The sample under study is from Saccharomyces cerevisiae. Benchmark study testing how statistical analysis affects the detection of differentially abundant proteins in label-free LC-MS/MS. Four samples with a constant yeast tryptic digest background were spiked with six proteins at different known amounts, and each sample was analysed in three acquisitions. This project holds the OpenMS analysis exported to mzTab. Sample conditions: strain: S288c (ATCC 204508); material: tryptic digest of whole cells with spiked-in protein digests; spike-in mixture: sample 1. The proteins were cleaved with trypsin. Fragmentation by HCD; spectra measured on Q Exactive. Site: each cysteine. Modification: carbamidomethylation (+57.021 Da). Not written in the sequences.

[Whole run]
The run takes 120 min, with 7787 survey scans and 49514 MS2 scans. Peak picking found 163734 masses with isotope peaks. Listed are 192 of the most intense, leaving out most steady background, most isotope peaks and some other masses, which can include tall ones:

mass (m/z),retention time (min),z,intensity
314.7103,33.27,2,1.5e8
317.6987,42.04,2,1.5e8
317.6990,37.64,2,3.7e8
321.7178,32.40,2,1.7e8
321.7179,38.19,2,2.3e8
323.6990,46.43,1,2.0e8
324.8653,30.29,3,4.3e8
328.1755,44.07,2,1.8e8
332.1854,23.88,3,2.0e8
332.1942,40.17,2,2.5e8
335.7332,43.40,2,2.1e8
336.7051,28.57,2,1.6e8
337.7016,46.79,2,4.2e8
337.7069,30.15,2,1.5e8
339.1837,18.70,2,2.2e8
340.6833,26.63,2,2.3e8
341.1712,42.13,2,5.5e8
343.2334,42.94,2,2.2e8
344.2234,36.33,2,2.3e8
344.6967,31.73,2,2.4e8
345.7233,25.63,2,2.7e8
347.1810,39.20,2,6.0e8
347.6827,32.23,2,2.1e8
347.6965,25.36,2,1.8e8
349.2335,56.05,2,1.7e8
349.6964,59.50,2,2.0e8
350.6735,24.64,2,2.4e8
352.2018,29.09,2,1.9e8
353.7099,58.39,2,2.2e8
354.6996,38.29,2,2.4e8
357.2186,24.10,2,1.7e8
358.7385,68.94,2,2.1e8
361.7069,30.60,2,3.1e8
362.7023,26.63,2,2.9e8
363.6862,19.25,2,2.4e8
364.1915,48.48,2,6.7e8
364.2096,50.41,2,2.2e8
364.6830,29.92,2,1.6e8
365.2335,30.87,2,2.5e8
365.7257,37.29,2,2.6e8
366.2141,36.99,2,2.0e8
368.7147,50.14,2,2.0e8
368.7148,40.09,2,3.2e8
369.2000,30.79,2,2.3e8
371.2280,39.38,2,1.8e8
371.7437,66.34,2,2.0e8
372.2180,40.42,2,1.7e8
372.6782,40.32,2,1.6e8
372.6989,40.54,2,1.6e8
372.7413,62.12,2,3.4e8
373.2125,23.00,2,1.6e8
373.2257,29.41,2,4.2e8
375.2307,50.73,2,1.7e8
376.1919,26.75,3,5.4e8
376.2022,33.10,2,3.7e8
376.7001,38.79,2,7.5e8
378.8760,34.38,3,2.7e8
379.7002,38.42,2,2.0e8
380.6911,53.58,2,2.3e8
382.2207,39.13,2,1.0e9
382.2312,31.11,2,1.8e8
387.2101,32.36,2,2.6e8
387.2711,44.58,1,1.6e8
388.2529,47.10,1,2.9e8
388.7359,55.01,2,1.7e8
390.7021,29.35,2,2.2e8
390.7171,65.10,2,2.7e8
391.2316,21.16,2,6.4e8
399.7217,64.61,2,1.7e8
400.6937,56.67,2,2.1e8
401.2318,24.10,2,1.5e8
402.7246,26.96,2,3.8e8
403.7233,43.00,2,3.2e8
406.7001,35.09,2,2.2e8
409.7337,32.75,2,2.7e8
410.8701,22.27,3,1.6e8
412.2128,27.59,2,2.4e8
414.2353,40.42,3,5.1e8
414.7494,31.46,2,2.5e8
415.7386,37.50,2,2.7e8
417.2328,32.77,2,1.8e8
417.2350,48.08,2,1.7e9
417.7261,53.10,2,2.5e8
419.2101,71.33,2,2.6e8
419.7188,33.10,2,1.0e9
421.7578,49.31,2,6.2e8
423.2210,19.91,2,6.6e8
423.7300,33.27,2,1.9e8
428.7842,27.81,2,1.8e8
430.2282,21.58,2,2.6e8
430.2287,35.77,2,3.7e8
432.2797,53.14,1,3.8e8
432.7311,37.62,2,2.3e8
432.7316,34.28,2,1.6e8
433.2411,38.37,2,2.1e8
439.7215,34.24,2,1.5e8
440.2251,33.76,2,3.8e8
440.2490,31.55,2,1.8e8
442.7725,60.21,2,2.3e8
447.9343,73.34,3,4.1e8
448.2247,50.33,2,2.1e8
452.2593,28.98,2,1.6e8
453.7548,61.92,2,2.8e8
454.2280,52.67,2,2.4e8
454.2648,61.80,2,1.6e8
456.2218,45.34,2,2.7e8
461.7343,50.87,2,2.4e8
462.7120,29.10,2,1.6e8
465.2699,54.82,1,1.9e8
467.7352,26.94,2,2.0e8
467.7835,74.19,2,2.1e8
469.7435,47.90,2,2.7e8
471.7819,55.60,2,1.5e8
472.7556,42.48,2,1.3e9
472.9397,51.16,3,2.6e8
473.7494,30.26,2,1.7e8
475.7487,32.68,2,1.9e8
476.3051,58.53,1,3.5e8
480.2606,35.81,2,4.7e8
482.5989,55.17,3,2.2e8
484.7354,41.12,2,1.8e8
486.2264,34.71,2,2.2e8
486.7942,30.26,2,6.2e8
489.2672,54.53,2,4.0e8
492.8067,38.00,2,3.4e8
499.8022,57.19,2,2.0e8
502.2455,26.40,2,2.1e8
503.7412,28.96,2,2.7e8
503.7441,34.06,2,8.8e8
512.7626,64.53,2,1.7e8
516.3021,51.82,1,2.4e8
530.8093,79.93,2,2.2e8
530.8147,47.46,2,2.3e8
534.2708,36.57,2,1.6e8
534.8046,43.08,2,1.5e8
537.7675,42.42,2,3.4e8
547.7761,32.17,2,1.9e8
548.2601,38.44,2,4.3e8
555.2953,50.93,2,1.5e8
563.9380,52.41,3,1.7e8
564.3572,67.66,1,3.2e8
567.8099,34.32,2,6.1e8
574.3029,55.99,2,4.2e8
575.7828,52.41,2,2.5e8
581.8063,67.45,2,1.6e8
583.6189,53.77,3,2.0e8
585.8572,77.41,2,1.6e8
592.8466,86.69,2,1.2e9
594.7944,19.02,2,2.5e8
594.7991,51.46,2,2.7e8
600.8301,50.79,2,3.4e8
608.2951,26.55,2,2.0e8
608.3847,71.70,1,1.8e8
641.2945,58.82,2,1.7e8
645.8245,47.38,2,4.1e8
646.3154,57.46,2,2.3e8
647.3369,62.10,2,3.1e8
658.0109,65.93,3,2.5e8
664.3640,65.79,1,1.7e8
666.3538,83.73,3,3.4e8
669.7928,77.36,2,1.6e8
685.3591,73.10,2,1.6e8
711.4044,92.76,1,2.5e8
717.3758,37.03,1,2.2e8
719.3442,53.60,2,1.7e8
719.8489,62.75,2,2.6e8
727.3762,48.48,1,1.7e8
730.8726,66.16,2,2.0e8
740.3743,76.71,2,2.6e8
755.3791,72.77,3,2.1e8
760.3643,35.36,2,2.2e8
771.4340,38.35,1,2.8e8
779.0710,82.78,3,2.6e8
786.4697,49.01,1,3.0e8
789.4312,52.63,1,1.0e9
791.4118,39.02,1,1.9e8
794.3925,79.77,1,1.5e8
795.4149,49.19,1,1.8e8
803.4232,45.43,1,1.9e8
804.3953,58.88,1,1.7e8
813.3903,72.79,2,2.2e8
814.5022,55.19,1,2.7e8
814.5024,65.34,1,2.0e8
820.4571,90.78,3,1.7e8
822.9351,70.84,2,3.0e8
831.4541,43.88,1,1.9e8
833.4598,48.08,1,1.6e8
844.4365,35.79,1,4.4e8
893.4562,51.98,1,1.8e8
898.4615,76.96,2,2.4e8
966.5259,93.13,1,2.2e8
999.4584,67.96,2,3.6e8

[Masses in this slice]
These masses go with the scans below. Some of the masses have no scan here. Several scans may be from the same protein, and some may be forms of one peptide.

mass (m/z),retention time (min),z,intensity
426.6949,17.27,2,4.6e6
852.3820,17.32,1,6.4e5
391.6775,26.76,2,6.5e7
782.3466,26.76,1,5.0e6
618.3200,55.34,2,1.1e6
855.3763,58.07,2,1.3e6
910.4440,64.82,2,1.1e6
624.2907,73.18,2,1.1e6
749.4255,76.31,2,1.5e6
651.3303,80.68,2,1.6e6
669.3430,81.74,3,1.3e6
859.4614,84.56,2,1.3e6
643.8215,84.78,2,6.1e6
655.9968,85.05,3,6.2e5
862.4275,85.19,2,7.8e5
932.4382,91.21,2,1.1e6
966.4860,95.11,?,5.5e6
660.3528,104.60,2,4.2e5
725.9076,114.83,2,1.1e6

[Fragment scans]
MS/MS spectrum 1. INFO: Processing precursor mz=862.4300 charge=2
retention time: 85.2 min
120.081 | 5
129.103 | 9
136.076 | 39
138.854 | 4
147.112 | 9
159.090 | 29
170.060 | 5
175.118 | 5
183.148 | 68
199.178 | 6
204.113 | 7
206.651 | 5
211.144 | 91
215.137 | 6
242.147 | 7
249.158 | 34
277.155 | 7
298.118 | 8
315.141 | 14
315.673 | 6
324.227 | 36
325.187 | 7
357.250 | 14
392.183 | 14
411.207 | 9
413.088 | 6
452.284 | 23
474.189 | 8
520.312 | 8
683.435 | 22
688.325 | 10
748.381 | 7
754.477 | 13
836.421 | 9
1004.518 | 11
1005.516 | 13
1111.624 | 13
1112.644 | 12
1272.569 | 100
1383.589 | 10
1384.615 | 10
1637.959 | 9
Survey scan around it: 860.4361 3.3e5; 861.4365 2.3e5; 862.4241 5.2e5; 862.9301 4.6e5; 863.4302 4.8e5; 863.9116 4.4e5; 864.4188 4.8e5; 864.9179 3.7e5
Identified fragments:
  147.11 y1 +K
  357.25 y3 +PL
  520.31 y4 +Y
  1272.57 y10
  211.14 b2 +PL
  324.23 b3 +L
  452.28 b4 +Q
  129.10 y1-H2O
  183.15 a2
  242.15 int. LQ
  120.08 imm(F)
  136.08 imm(Y)
Match: PLLQPSTCFCYPLK
Conf.: 0.90
Source protein: Negative regulator of sporulation MDS3 (MDS3, P53094)

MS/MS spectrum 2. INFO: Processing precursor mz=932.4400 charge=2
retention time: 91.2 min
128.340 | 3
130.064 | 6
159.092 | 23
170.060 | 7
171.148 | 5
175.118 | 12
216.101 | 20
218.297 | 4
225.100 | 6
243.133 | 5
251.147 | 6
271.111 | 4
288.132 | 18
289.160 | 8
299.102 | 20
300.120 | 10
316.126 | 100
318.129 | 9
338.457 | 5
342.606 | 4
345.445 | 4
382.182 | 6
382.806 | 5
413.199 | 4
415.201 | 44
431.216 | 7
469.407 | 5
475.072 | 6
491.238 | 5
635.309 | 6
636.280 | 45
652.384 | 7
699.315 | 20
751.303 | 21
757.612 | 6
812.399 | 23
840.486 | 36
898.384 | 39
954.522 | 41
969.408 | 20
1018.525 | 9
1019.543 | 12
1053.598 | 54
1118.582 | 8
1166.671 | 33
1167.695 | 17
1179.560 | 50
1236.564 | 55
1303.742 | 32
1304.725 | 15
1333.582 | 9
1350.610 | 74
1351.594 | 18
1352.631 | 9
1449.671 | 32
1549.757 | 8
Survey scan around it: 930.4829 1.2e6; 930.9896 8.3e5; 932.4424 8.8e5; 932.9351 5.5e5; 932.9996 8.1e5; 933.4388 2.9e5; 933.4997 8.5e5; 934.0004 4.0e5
Identified fragments:
  175.12 y1 +R
  289.16 y2 +N
  636.28 y5 +SME
  751.30 y6 +D
  898.38 y7 +F
  969.41 y8 +A
  1179.56 y10 +PL
  1236.56 y11 +G
  1350.61 y12 +N
  1449.67 y13 +V
  316.13 b2 +WE
  415.20 b3 +V
  1333.58 y12-NH3
  288.13 a2
  159.09 imm(W)
Match: WEVVNGPLAFDSMENR
Conf.: 0.99
Source protein: Dipeptidyl aminopeptidase B (DAP2, P18962)

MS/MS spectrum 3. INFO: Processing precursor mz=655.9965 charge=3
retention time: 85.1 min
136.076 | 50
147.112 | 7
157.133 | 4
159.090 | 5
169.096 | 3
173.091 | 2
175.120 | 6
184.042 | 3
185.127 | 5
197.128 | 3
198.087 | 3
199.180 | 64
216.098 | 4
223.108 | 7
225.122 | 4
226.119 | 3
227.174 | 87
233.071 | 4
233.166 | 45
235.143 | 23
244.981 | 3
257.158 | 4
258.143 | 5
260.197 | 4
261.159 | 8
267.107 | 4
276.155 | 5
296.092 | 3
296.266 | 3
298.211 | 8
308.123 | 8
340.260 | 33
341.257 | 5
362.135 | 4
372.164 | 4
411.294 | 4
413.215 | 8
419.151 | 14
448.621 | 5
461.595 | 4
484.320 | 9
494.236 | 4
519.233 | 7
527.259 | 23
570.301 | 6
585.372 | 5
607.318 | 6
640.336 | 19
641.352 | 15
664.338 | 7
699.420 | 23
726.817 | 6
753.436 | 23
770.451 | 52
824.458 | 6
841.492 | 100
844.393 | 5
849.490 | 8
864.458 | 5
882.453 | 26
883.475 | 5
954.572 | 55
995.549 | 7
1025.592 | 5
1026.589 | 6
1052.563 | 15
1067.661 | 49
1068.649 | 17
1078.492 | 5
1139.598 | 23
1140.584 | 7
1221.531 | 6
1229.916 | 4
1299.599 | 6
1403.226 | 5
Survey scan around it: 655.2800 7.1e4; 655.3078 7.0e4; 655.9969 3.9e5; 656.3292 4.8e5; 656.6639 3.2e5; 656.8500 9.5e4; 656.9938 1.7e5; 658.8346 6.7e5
Identified fragments:
  147.11 y1 +K
  276.16 y2 +E
  413.22 y3 +H
  527.26 y4 +N
  640.34 y5 +L
  753.44 y6 +I
  882.45 y7 +E
  995.55 y8 +L
  1052.56 y9 +G
  1139.60 y10 +S
  570.30 y10++
  664.34 y12++ +GM
  261.16 b2 +FL
  258.14 y2-H2O
  864.46 y7-H2O
  844.39 y15-H2O++
  233.17 a2
  308.12 int. SYG
  494.24 int. LNHE
  136.08 imm(Y)
Match: FLQSYGMSGLEILNHEK
Conf.: 0.99
Source protein: tRNA ligase (TRL1, P09880)

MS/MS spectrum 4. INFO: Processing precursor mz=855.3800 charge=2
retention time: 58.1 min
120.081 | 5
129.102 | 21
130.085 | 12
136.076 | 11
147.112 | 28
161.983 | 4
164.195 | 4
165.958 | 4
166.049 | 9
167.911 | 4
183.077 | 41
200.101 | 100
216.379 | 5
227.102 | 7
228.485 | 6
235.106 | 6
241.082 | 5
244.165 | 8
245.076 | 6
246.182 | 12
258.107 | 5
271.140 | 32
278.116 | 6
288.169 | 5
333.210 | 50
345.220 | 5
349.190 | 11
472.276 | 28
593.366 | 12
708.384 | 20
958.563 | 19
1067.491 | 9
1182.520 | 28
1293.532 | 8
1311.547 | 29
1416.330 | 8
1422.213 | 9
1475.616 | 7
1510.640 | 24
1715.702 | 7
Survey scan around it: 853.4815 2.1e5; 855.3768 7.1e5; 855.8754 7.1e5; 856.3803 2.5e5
Identified fragments:
  147.11 y1 +K
  246.18 y2 +V
  333.21 y3 +S
  593.37 y5 +FI
  708.38 y6 +D
  1067.49 y9 +EDD
  1182.52 y10 +D
  1311.55 y11 +E
  1510.64 y13 +AQ
  200.10 b2 +AQ
  271.14 b3 +A
  129.10 y1-H2O
  130.09 y1-NH3
  1293.53 y11-H2O
  183.08 b2-NH3
  245.08 int. ED
  258.11 int. QE
  120.08 imm(F)
Match: AQAQEDEDDDFISVK
Conf.: 0.99
Source protein: ATP-dependent RNA helicase HCA4 (HCA4, P20448) (or a close relative)

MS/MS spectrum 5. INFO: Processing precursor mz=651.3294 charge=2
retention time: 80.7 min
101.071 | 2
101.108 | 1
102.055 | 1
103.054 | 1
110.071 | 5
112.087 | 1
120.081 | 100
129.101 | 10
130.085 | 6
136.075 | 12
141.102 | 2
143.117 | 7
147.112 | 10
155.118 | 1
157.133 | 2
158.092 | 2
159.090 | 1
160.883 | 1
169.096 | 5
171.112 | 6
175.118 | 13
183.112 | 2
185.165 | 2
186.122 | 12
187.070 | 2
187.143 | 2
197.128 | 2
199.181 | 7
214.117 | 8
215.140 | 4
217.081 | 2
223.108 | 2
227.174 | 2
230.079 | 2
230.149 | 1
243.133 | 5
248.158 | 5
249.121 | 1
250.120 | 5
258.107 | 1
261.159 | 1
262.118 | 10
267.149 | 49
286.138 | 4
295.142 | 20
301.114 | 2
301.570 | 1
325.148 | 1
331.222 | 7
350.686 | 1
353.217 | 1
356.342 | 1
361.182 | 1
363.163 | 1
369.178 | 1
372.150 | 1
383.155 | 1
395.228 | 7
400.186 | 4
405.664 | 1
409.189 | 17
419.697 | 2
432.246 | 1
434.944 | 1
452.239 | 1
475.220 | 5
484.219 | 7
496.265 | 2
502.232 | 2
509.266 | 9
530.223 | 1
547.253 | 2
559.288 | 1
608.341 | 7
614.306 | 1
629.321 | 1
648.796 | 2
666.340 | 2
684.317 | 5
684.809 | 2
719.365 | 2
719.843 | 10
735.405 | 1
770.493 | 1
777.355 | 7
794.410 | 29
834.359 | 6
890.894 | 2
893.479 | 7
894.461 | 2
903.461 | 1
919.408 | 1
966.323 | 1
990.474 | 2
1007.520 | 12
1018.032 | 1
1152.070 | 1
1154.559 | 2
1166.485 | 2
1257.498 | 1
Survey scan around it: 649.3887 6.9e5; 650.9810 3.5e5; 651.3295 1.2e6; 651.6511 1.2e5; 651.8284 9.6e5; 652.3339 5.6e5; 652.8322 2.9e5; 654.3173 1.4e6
Identified fragments:
  147.11 y1 +K
  248.16 y2 +T
  395.23 y3 +F
  509.27 y4 +N
  608.34 y5 +V
  794.41 y7 +GE
  893.48 y8 +V
  1007.52 y9 +N
  295.14 b2 +FF
  409.19 b3 +N
  129.10 y1-H2O
  130.09 y1-NH3
  230.15 y2-H2O
  719.37 y6-H2O
  990.47 y9-NH3
  267.15 a2
  186.12 int. NV-CO
  187.07 int. GE
  214.12 int. NV
  249.12 int. FT
  262.12 int. FN
  286.14 int. VGE
  363.16 int. NFT
  400.19 int. NVGE
  101.11 imm(K)
  102.06 imm(E)
  120.08 imm(F)
Match: FFNVGEVNFTK
Conf.: 0.99
Source protein: tRNA ligase (TRL1, P09880)

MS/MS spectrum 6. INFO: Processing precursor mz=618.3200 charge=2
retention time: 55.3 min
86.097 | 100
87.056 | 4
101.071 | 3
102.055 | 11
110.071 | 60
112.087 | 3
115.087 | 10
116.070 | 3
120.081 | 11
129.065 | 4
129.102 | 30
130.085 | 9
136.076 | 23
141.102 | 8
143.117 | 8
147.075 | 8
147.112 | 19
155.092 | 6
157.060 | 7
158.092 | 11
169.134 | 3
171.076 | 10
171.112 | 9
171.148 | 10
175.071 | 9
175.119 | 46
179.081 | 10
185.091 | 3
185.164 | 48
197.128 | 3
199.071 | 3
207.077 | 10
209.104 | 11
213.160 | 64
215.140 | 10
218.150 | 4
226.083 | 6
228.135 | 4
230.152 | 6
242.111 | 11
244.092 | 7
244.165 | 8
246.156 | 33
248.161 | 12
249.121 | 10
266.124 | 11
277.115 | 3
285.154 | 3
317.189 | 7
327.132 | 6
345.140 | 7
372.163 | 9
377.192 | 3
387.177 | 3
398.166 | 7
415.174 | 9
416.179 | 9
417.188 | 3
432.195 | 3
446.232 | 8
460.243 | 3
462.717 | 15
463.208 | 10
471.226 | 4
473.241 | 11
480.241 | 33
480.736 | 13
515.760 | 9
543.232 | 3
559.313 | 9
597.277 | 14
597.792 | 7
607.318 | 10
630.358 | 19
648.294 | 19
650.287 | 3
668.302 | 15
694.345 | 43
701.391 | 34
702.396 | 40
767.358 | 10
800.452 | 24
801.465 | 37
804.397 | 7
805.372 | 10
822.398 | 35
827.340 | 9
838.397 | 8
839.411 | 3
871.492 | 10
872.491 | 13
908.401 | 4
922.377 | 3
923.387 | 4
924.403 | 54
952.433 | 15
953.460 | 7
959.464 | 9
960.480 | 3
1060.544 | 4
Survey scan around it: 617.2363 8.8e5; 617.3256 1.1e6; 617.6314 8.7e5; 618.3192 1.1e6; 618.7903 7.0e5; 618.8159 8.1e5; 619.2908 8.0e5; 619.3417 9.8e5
Identified fragments:
  175.12 y1 +R
  668.30 y5
  767.36 y6 +V
  838.40 y7 +A
  952.43 y8 +N
  171.11 b2 +LG
  158.09 y1-NH3
  650.29 y5-H2O
  143.12 a2
  86.10 imm(L/I)
  87.06 imm(N)
  102.06 imm(E)
  112.09 imm(R-NH3)
  136.08 imm(Y)
Match: LGINAVNESYR
Conf.: 0.98
Source protein: Cysteine protease ATG4 (ATG4, P53867)

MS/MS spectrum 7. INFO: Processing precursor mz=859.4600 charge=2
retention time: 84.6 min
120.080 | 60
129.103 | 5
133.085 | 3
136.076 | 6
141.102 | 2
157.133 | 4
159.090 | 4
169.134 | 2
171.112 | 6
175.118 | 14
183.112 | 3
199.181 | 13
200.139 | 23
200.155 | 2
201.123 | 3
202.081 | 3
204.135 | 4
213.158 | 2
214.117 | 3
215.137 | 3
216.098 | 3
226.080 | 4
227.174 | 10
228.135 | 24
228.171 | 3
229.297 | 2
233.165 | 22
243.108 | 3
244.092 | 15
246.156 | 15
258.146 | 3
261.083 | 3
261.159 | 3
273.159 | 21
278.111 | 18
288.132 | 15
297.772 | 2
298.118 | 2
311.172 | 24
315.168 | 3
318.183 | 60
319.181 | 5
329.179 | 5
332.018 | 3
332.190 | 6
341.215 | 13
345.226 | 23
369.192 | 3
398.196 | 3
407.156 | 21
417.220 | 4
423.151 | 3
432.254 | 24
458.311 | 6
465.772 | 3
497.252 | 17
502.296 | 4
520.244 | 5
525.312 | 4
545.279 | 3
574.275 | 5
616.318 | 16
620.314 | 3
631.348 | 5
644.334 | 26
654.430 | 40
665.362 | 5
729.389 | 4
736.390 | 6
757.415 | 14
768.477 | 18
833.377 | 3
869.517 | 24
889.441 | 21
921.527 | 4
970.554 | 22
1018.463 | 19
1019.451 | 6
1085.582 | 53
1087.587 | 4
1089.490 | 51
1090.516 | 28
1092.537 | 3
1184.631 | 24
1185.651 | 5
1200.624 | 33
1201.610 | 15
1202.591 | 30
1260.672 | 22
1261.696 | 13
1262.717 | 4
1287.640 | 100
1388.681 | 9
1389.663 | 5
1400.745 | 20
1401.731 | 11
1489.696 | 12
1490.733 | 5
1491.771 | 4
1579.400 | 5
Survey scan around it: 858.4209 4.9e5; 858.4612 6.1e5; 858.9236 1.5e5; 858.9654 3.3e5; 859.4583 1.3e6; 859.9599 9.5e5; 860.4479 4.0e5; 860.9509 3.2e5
Identified fragments:
  175.12 y1 +R
  246.16 y2 +A
  345.23 y3 +V
  458.31 y4 +I
  654.43 y6 +PV
  768.48 y7 +N
  869.52 y8 +T
  970.55 y9 +T
  1085.58 y10 +D
  1200.62 y11 +D
  1287.64 y12 +S
  644.33 y12++
  1400.75 y13 +I
  171.11 b2 +GL
  318.18 b3 +F
  183.11 int. IS-H2O
  201.12 int. IS
  216.10 int. TN
  233.17 int. LF-CO
  261.16 int. LF
  311.17 int. NPV
  120.08 imm(F)
Match: GLFISDDTTNPVIVAR
Conf.: 0.99
Source protein: tRNA ligase (TRL1, P09880)

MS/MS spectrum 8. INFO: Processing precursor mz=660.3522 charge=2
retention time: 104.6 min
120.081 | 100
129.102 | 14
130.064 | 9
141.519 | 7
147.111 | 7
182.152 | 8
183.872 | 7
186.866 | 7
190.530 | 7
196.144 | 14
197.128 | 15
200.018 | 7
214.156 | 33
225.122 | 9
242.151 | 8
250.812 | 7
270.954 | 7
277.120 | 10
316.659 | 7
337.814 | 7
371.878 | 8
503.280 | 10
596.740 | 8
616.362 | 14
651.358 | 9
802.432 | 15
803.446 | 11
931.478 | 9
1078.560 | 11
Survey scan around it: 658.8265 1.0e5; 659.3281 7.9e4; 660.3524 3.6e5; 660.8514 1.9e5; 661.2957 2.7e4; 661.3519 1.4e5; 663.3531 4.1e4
Identified fragments:
  147.11 y1 +K
  503.28 y4 +NEL
  616.36 y5 +L
  802.43 y6 +W
  1078.56 y8 +FE
  242.15 b2 +QL
  931.48 b7
  129.10 y1-H2O
  225.12 b2-NH3
  214.16 a2
  651.36 parent-H2O++
  120.08 imm(F)
Match: QLFEWLNELK
Conf.: 0.99
Source protein: tRNA ligase (TRL1, P09880)

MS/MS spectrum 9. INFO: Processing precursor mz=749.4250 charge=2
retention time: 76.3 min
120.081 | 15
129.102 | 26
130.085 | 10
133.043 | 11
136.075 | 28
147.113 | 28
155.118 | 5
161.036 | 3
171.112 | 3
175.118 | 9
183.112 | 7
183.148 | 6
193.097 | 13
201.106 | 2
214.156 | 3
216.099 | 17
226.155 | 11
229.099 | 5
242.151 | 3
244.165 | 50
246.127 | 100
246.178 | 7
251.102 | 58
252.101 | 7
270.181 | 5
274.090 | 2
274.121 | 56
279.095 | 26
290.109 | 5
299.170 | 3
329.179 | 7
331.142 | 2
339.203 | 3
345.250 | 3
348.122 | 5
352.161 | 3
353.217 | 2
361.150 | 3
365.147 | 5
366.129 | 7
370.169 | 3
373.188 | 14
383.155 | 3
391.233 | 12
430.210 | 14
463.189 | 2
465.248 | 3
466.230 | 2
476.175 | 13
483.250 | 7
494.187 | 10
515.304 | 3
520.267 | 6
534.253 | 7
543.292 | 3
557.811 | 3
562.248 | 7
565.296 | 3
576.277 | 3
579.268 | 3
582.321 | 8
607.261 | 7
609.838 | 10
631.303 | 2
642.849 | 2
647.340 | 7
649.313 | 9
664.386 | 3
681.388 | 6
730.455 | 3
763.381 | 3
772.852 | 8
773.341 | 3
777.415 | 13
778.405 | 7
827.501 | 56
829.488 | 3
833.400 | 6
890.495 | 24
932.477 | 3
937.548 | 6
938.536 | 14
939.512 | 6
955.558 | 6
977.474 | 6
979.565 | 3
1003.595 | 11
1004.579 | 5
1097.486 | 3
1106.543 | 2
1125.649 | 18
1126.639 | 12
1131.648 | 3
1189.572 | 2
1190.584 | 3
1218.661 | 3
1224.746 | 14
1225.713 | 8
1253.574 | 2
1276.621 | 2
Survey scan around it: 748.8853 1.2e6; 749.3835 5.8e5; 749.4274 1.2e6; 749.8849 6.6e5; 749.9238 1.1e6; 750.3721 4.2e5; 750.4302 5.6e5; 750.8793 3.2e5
Identified fragments:
  147.11 y1 +K
  246.18 y2 +V
  345.25 y3 +V
  730.46 y7
  827.50 y8 +P
  955.56 y9 +Q
  1125.65 y11 +GL
  1224.75 y12 +V
  274.12 b2 +CI
  373.19 b3 +V
  430.21 b4 +G
  543.29 b5 +L
  129.10 y1-H2O
  130.09 y1-NH3
  937.55 y9-H2O
  938.54 y9-NH3
  133.04 a1
  246.13 a2
  270.18 int. IVG
  299.17 int. GLQ
  339.20 int. LQP
  370.17 int. PNGT
  582.32 int. PNGTIV
Match: CIVGLQPNGTIVVK
Conf.: 0.99
Source protein: Alpha N-terminal protein methyltransferase 1 (TAE1, P38340)
Another precursor seems to contribute: DYSQILKEEFPK, charge 2, m/z 748.88; its peaks: y2 244.17, b2 279.10, b3 366.13, y3 391.23, b4 494.19, y5 649.31, y6 777.42, y7 890.50

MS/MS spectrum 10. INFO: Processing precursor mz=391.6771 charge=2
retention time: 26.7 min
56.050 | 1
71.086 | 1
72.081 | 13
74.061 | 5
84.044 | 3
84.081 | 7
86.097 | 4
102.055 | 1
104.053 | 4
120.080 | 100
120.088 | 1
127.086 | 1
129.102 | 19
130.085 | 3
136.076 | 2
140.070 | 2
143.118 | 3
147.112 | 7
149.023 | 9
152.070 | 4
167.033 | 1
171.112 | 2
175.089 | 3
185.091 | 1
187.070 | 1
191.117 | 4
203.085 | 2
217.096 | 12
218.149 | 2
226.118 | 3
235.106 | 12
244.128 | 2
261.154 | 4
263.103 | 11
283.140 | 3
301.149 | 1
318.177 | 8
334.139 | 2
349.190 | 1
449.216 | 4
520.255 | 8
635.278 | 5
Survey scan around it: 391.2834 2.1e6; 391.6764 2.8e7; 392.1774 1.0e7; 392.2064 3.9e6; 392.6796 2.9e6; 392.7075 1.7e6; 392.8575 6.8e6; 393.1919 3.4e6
Identified fragments:
  147.11 y1 +K
  261.15 y2 +N
  318.18 y3 +G
  449.22 y4 +M
  520.26 y5 +A
  635.28 y6 +D
  263.10 b2 +FD
  334.14 b3 +A
  129.10 y1-H2O
  130.09 y1-NH3
  244.13 y2-NH3
  301.15 y3-NH3
  235.11 a2
  175.09 int. AM-CO
  187.07 int. DA
  203.09 int. AM
  84.08 imm(K-NH3)
  104.05 imm(M)
  120.08 imm(F)
Match: FDAMGNK
Conf.: 0.99
Source protein: Elongation factor 3A (YEF3, P16521) (or a close relative)

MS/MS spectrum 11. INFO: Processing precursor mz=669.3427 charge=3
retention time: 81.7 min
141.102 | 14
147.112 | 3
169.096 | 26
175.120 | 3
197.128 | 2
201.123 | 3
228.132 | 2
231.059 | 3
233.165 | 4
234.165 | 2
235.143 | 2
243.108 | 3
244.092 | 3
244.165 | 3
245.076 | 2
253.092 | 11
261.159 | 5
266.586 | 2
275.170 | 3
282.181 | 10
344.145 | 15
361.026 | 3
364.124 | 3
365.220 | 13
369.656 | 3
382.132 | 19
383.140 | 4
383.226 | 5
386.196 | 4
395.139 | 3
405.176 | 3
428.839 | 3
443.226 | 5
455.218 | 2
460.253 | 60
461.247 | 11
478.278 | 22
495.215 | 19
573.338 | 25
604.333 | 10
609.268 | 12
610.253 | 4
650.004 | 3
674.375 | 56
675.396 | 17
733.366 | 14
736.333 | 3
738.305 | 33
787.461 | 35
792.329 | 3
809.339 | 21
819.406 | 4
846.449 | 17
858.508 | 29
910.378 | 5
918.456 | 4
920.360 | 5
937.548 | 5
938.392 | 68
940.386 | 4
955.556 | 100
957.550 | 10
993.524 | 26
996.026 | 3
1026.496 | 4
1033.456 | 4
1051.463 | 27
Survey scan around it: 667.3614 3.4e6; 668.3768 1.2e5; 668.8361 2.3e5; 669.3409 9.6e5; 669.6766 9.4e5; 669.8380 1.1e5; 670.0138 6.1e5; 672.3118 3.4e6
Identified fragments:
  175.12 y1 +R
  460.25 y4 +PTS
  573.34 y5 +L
  674.38 y6 +T
  787.46 y7 +L
  858.51 y8 +A
  955.56 y9 +P
  478.28 y9++
  253.09 b2 +DH
  382.13 b3 +E
  495.22 b4 +I
  609.27 b5 +N
  738.31 b6 +E
  369.66 b6++
  809.34 b7 +A
  405.18 b7++
  938.39 b8 +E
  1051.46 b9 +L
  443.23 y4-NH3
  937.55 y9-H2O
  364.12 b3-H2O
  792.33 b7-NH3
  920.36 b8-H2O
  1033.46 b9-H2O
  141.10 int. PA-CO
  169.10 int. PA
  228.13 int. IN
  244.09 int. NE
  282.18 int. LPA
  383.23 int. PALT
Match: DHEINEAELPALTLPTSR
Conf.: 0.99
Source protein: ATP-dependent RNA helicase HCA4 (HCA4, P20448) (or a close relative)

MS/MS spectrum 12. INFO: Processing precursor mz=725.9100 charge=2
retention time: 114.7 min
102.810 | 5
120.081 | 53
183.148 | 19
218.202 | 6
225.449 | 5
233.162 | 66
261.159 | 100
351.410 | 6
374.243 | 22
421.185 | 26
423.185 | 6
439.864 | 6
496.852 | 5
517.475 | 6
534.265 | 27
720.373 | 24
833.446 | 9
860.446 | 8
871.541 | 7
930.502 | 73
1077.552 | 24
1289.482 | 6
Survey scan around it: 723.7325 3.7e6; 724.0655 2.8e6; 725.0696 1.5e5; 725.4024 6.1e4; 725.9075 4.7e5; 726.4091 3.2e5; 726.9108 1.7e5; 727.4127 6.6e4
Identified fragments:
  421.19 y4
  534.27 y5 +I
  720.37 y7 +SV
  833.45 y8 +I
  930.50 y9 +P
  261.16 b2 +FL
  374.24 b3 +I
  233.16 a2
  120.08 imm(F)
Match: FLIFPISVIGCGK
Conf.: 0.99
Source protein: tRNA ligase (TRL1, P09880)

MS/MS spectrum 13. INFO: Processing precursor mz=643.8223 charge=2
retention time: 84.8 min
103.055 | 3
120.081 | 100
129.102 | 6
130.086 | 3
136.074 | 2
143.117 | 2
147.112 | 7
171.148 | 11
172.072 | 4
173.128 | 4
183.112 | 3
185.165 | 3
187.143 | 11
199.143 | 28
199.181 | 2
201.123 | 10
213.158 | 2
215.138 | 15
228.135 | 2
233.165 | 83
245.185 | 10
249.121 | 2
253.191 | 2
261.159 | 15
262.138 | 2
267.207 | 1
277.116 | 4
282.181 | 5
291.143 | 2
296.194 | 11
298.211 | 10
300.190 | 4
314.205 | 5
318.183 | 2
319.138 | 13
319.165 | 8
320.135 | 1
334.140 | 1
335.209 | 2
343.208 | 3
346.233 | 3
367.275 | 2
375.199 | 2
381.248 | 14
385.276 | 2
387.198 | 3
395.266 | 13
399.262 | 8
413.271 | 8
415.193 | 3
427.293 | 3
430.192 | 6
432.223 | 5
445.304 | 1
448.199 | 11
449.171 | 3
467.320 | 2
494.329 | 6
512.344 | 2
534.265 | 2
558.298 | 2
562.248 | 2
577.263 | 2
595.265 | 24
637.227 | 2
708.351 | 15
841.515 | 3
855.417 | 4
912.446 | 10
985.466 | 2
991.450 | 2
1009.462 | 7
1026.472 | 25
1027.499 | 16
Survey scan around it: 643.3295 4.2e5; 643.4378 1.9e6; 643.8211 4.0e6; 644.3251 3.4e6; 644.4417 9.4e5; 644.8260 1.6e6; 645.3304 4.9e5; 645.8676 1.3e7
Identified fragments:
  147.11 y1 +K
  262.14 y2 +D
  319.17 y3 +G
  448.20 y4 +E
  595.27 y5 +F
  708.35 y6 +I
  855.42 y7 +F
  912.45 y8 +G
  1026.47 y9 +N
  261.16 b2 +FI
  375.20 b3 +N
  432.22 b4 +G
  129.10 y1-H2O
  130.09 y1-NH3
  430.19 y4-H2O
  577.26 y5-H2O
  1009.46 y9-NH3
  415.19 b4-NH3
  233.17 a2
  172.07 int. NG
  228.14 int. IN
  249.12 int. FE-CO
  277.12 int. FE
  319.14 int. NGF
  334.14 int. FEG
  120.08 imm(F)
Match: FINGFIFEGDK
Conf.: 0.99
Source protein: Vacuolar transporter chaperone complex subunit 2 (VTC2, P43585)

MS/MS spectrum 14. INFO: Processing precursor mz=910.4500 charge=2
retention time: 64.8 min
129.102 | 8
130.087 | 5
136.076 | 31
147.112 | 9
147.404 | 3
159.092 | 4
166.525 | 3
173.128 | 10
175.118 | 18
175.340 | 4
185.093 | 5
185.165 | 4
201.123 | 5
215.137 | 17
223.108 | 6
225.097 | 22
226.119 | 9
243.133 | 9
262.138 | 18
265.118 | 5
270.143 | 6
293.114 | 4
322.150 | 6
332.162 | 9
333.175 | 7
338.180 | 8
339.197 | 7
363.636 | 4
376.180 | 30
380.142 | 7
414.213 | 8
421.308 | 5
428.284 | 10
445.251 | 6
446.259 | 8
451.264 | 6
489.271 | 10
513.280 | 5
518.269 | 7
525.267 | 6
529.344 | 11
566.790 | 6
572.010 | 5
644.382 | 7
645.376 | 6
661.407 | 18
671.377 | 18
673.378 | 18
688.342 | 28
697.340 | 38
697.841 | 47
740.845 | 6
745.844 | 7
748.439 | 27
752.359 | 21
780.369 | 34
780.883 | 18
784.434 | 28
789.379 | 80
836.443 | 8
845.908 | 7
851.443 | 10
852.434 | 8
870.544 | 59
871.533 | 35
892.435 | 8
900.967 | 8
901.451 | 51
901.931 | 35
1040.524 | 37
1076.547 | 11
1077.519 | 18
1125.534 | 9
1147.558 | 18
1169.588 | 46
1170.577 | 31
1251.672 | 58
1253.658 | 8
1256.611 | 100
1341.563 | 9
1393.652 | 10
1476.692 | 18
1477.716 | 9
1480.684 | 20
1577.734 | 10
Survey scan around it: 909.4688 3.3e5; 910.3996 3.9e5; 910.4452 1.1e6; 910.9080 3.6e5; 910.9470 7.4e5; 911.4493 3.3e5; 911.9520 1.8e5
Identified fragments:
  175.12 y1 +R
  338.18 y2 +Y
  451.26 y3 +L
  661.41 y5 +PL
  748.44 y6 +S
  1040.52 y8 +EY
  1169.59 y9 +E
  1256.61 y10 +S
  1393.65 y11 +H
  697.34 y11++
  1480.68 y12 +S
  740.85 y12++
  1577.73 y13 +P
  789.38 y13++
  845.91 y14++ +L
  243.13 b2 +EL
  644.38 y5-NH3
  688.34 y11-H2O++
  780.37 y13-H2O++
  780.88 y13-NH3++
  215.14 a2
  901.45 parent-H2O++
  901.93 parent-NH3++
  225.10 int. SH
  265.12 int. EY-CO
  293.11 int. EY
  322.15 int. PSH
  380.14 int. EYS
  136.08 imm(Y)
  697.84 y11++ 13C
Match: ELPSHSEEYSPLLYR
Conf.: 0.90
Source protein: Vacuolar transporter chaperone complex subunit 2 (VTC2, P43585)

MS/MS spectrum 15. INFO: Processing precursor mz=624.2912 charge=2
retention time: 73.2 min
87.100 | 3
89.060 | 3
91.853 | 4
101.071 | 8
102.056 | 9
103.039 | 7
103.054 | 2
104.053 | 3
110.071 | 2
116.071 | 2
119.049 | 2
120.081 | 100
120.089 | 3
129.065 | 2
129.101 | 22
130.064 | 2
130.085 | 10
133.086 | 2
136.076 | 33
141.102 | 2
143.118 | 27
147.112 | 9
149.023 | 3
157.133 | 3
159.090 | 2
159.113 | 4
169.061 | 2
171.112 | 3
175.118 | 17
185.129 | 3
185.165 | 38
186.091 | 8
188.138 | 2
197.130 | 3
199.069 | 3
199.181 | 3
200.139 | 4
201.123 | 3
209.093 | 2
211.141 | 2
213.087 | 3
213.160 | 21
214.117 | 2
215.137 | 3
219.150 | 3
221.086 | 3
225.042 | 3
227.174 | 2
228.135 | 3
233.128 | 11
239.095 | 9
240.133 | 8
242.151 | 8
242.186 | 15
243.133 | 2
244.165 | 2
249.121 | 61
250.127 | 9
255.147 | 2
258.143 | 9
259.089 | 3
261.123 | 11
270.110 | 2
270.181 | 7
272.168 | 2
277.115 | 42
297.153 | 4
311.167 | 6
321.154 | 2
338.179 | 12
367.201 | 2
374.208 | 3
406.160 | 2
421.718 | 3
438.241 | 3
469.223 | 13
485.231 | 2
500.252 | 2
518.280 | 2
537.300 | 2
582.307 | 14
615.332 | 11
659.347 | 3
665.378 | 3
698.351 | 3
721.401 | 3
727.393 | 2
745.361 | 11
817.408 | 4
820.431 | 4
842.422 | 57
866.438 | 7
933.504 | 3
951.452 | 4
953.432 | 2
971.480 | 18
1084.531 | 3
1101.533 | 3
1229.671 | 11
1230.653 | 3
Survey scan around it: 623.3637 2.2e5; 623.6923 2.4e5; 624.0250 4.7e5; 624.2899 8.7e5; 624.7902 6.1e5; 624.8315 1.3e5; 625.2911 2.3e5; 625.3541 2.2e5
Identified fragments:
  175.12 y1 +R
  338.18 y2 +Y
  469.22 y3 +M
  582.31 y4 +L
  745.36 y5 +Y
  842.42 y6 +P
  421.72 y6++
  971.48 y7 +E
  277.12 b2 +FE
  406.16 b3 +E
  321.15 y2-NH3
  249.12 a2
  233.13 int. PY-CO
  261.12 int. PY
  374.21 int. PYL
  102.06 imm(E)
  104.05 imm(M)
  120.08 imm(F)
  136.08 imm(Y)
Match: FEEPYLMYR
Conf.: 0.99
Source protein: tRNA ligase (TRL1, P09880)

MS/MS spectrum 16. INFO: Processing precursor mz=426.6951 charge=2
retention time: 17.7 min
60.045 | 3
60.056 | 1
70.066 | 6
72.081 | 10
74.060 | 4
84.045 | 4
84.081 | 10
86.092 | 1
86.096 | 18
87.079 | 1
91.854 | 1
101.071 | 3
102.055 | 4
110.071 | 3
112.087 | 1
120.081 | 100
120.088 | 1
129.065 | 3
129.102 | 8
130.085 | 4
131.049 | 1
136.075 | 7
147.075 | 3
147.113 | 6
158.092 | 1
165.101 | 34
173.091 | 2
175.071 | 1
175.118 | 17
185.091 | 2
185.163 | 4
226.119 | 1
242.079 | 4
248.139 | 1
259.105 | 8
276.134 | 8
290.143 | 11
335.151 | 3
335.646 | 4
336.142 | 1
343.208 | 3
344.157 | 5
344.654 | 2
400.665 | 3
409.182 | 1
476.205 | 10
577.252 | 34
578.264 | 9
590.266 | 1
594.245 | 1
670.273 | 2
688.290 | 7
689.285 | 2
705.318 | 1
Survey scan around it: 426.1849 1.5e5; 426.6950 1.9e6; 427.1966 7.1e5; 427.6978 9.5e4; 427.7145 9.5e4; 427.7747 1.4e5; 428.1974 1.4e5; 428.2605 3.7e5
Identified fragments:
  175.12 y1 +R
  290.14 y2 +D
  476.21 y4 +GE
  577.25 y5 +T
  705.32 y6 +Q
  276.13 b2 +FQ
  158.09 y1-NH3
  688.29 y6-NH3
  344.16 y6-H2O++
  259.11 b2-NH3
  248.14 a2
  74.06 imm(T)
  84.05 imm(E-H2O)
  101.07 imm(Q)
  102.06 imm(E)
  112.09 imm(R-NH3)
  120.08 imm(F)
Match: FQTGEDR
Conf.: 0.98
Source protein: Elongation factor 3A (YEF3, P16521) (or a close relative)

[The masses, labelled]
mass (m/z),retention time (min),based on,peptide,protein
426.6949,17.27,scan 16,FQTGEDR,YEF3 (or a close relative)
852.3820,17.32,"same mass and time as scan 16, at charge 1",FQTGEDR,YEF3 (or a close relative)
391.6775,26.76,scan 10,FDAMGNK,YEF3 (or a close relative)
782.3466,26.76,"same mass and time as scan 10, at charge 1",FDAMGNK,YEF3 (or a close relative)
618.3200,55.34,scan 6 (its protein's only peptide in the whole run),LGINAVNESYR,ATG4 (rests on one peptide)
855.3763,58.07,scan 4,AQAQEDEDDDFISVK,HCA4 (or a close relative)
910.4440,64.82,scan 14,ELPSHSEEYSPLLYR,VTC2
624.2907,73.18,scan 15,FEEPYLMYR,TRL1
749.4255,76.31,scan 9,CIVGLQPNGTIVVK,TAE1
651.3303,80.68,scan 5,FFNVGEVNFTK,TRL1
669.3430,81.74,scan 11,DHEINEAELPALTLPTSR,HCA4 (or a close relative)
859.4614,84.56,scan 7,GLFISDDTTNPVIVAR,TRL1
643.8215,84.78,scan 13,FINGFIFEGDK,VTC2
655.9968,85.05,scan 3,FLQSYGMSGLEILNHEK,TRL1
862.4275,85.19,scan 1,PLLQPSTCFCYPLK,MDS3
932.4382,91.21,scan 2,WEVVNGPLAFDSMENR,DAP2
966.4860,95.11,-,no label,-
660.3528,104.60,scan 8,QLFEWLNELK,TRL1
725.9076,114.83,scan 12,FLIFPISVIGCGK,TRL1

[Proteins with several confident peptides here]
- Scans 3, 5, 7, 8, 12 and 15: 6 peptides of tRNA ligase (TRL1, P09880). These scans cover residues 67-82, 87-97, 287-295, 355-371, 392-404 and 465-474 of its 827 residues.
- Scans 4 and 11: 2 peptides of ATP-dependent RNA helicase HCA4 (HCA4, P20448). These scans cover residues 556-570 and 573-590 of its 770 residues. Each could also come from a close relative.
- Scans 10 and 16: 2 peptides of Elongation factor 3A (YEF3, P16521). These scans cover residues 760-766 and 998-1004 of its 1044 residues. Each could also come from a close relative.
- Scans 13 and 14: 2 peptides of Vacuolar transporter chaperone complex subunit 2 (VTC2, P43585). These scans cover residues 152-166 and 347-357 of its 828 residues.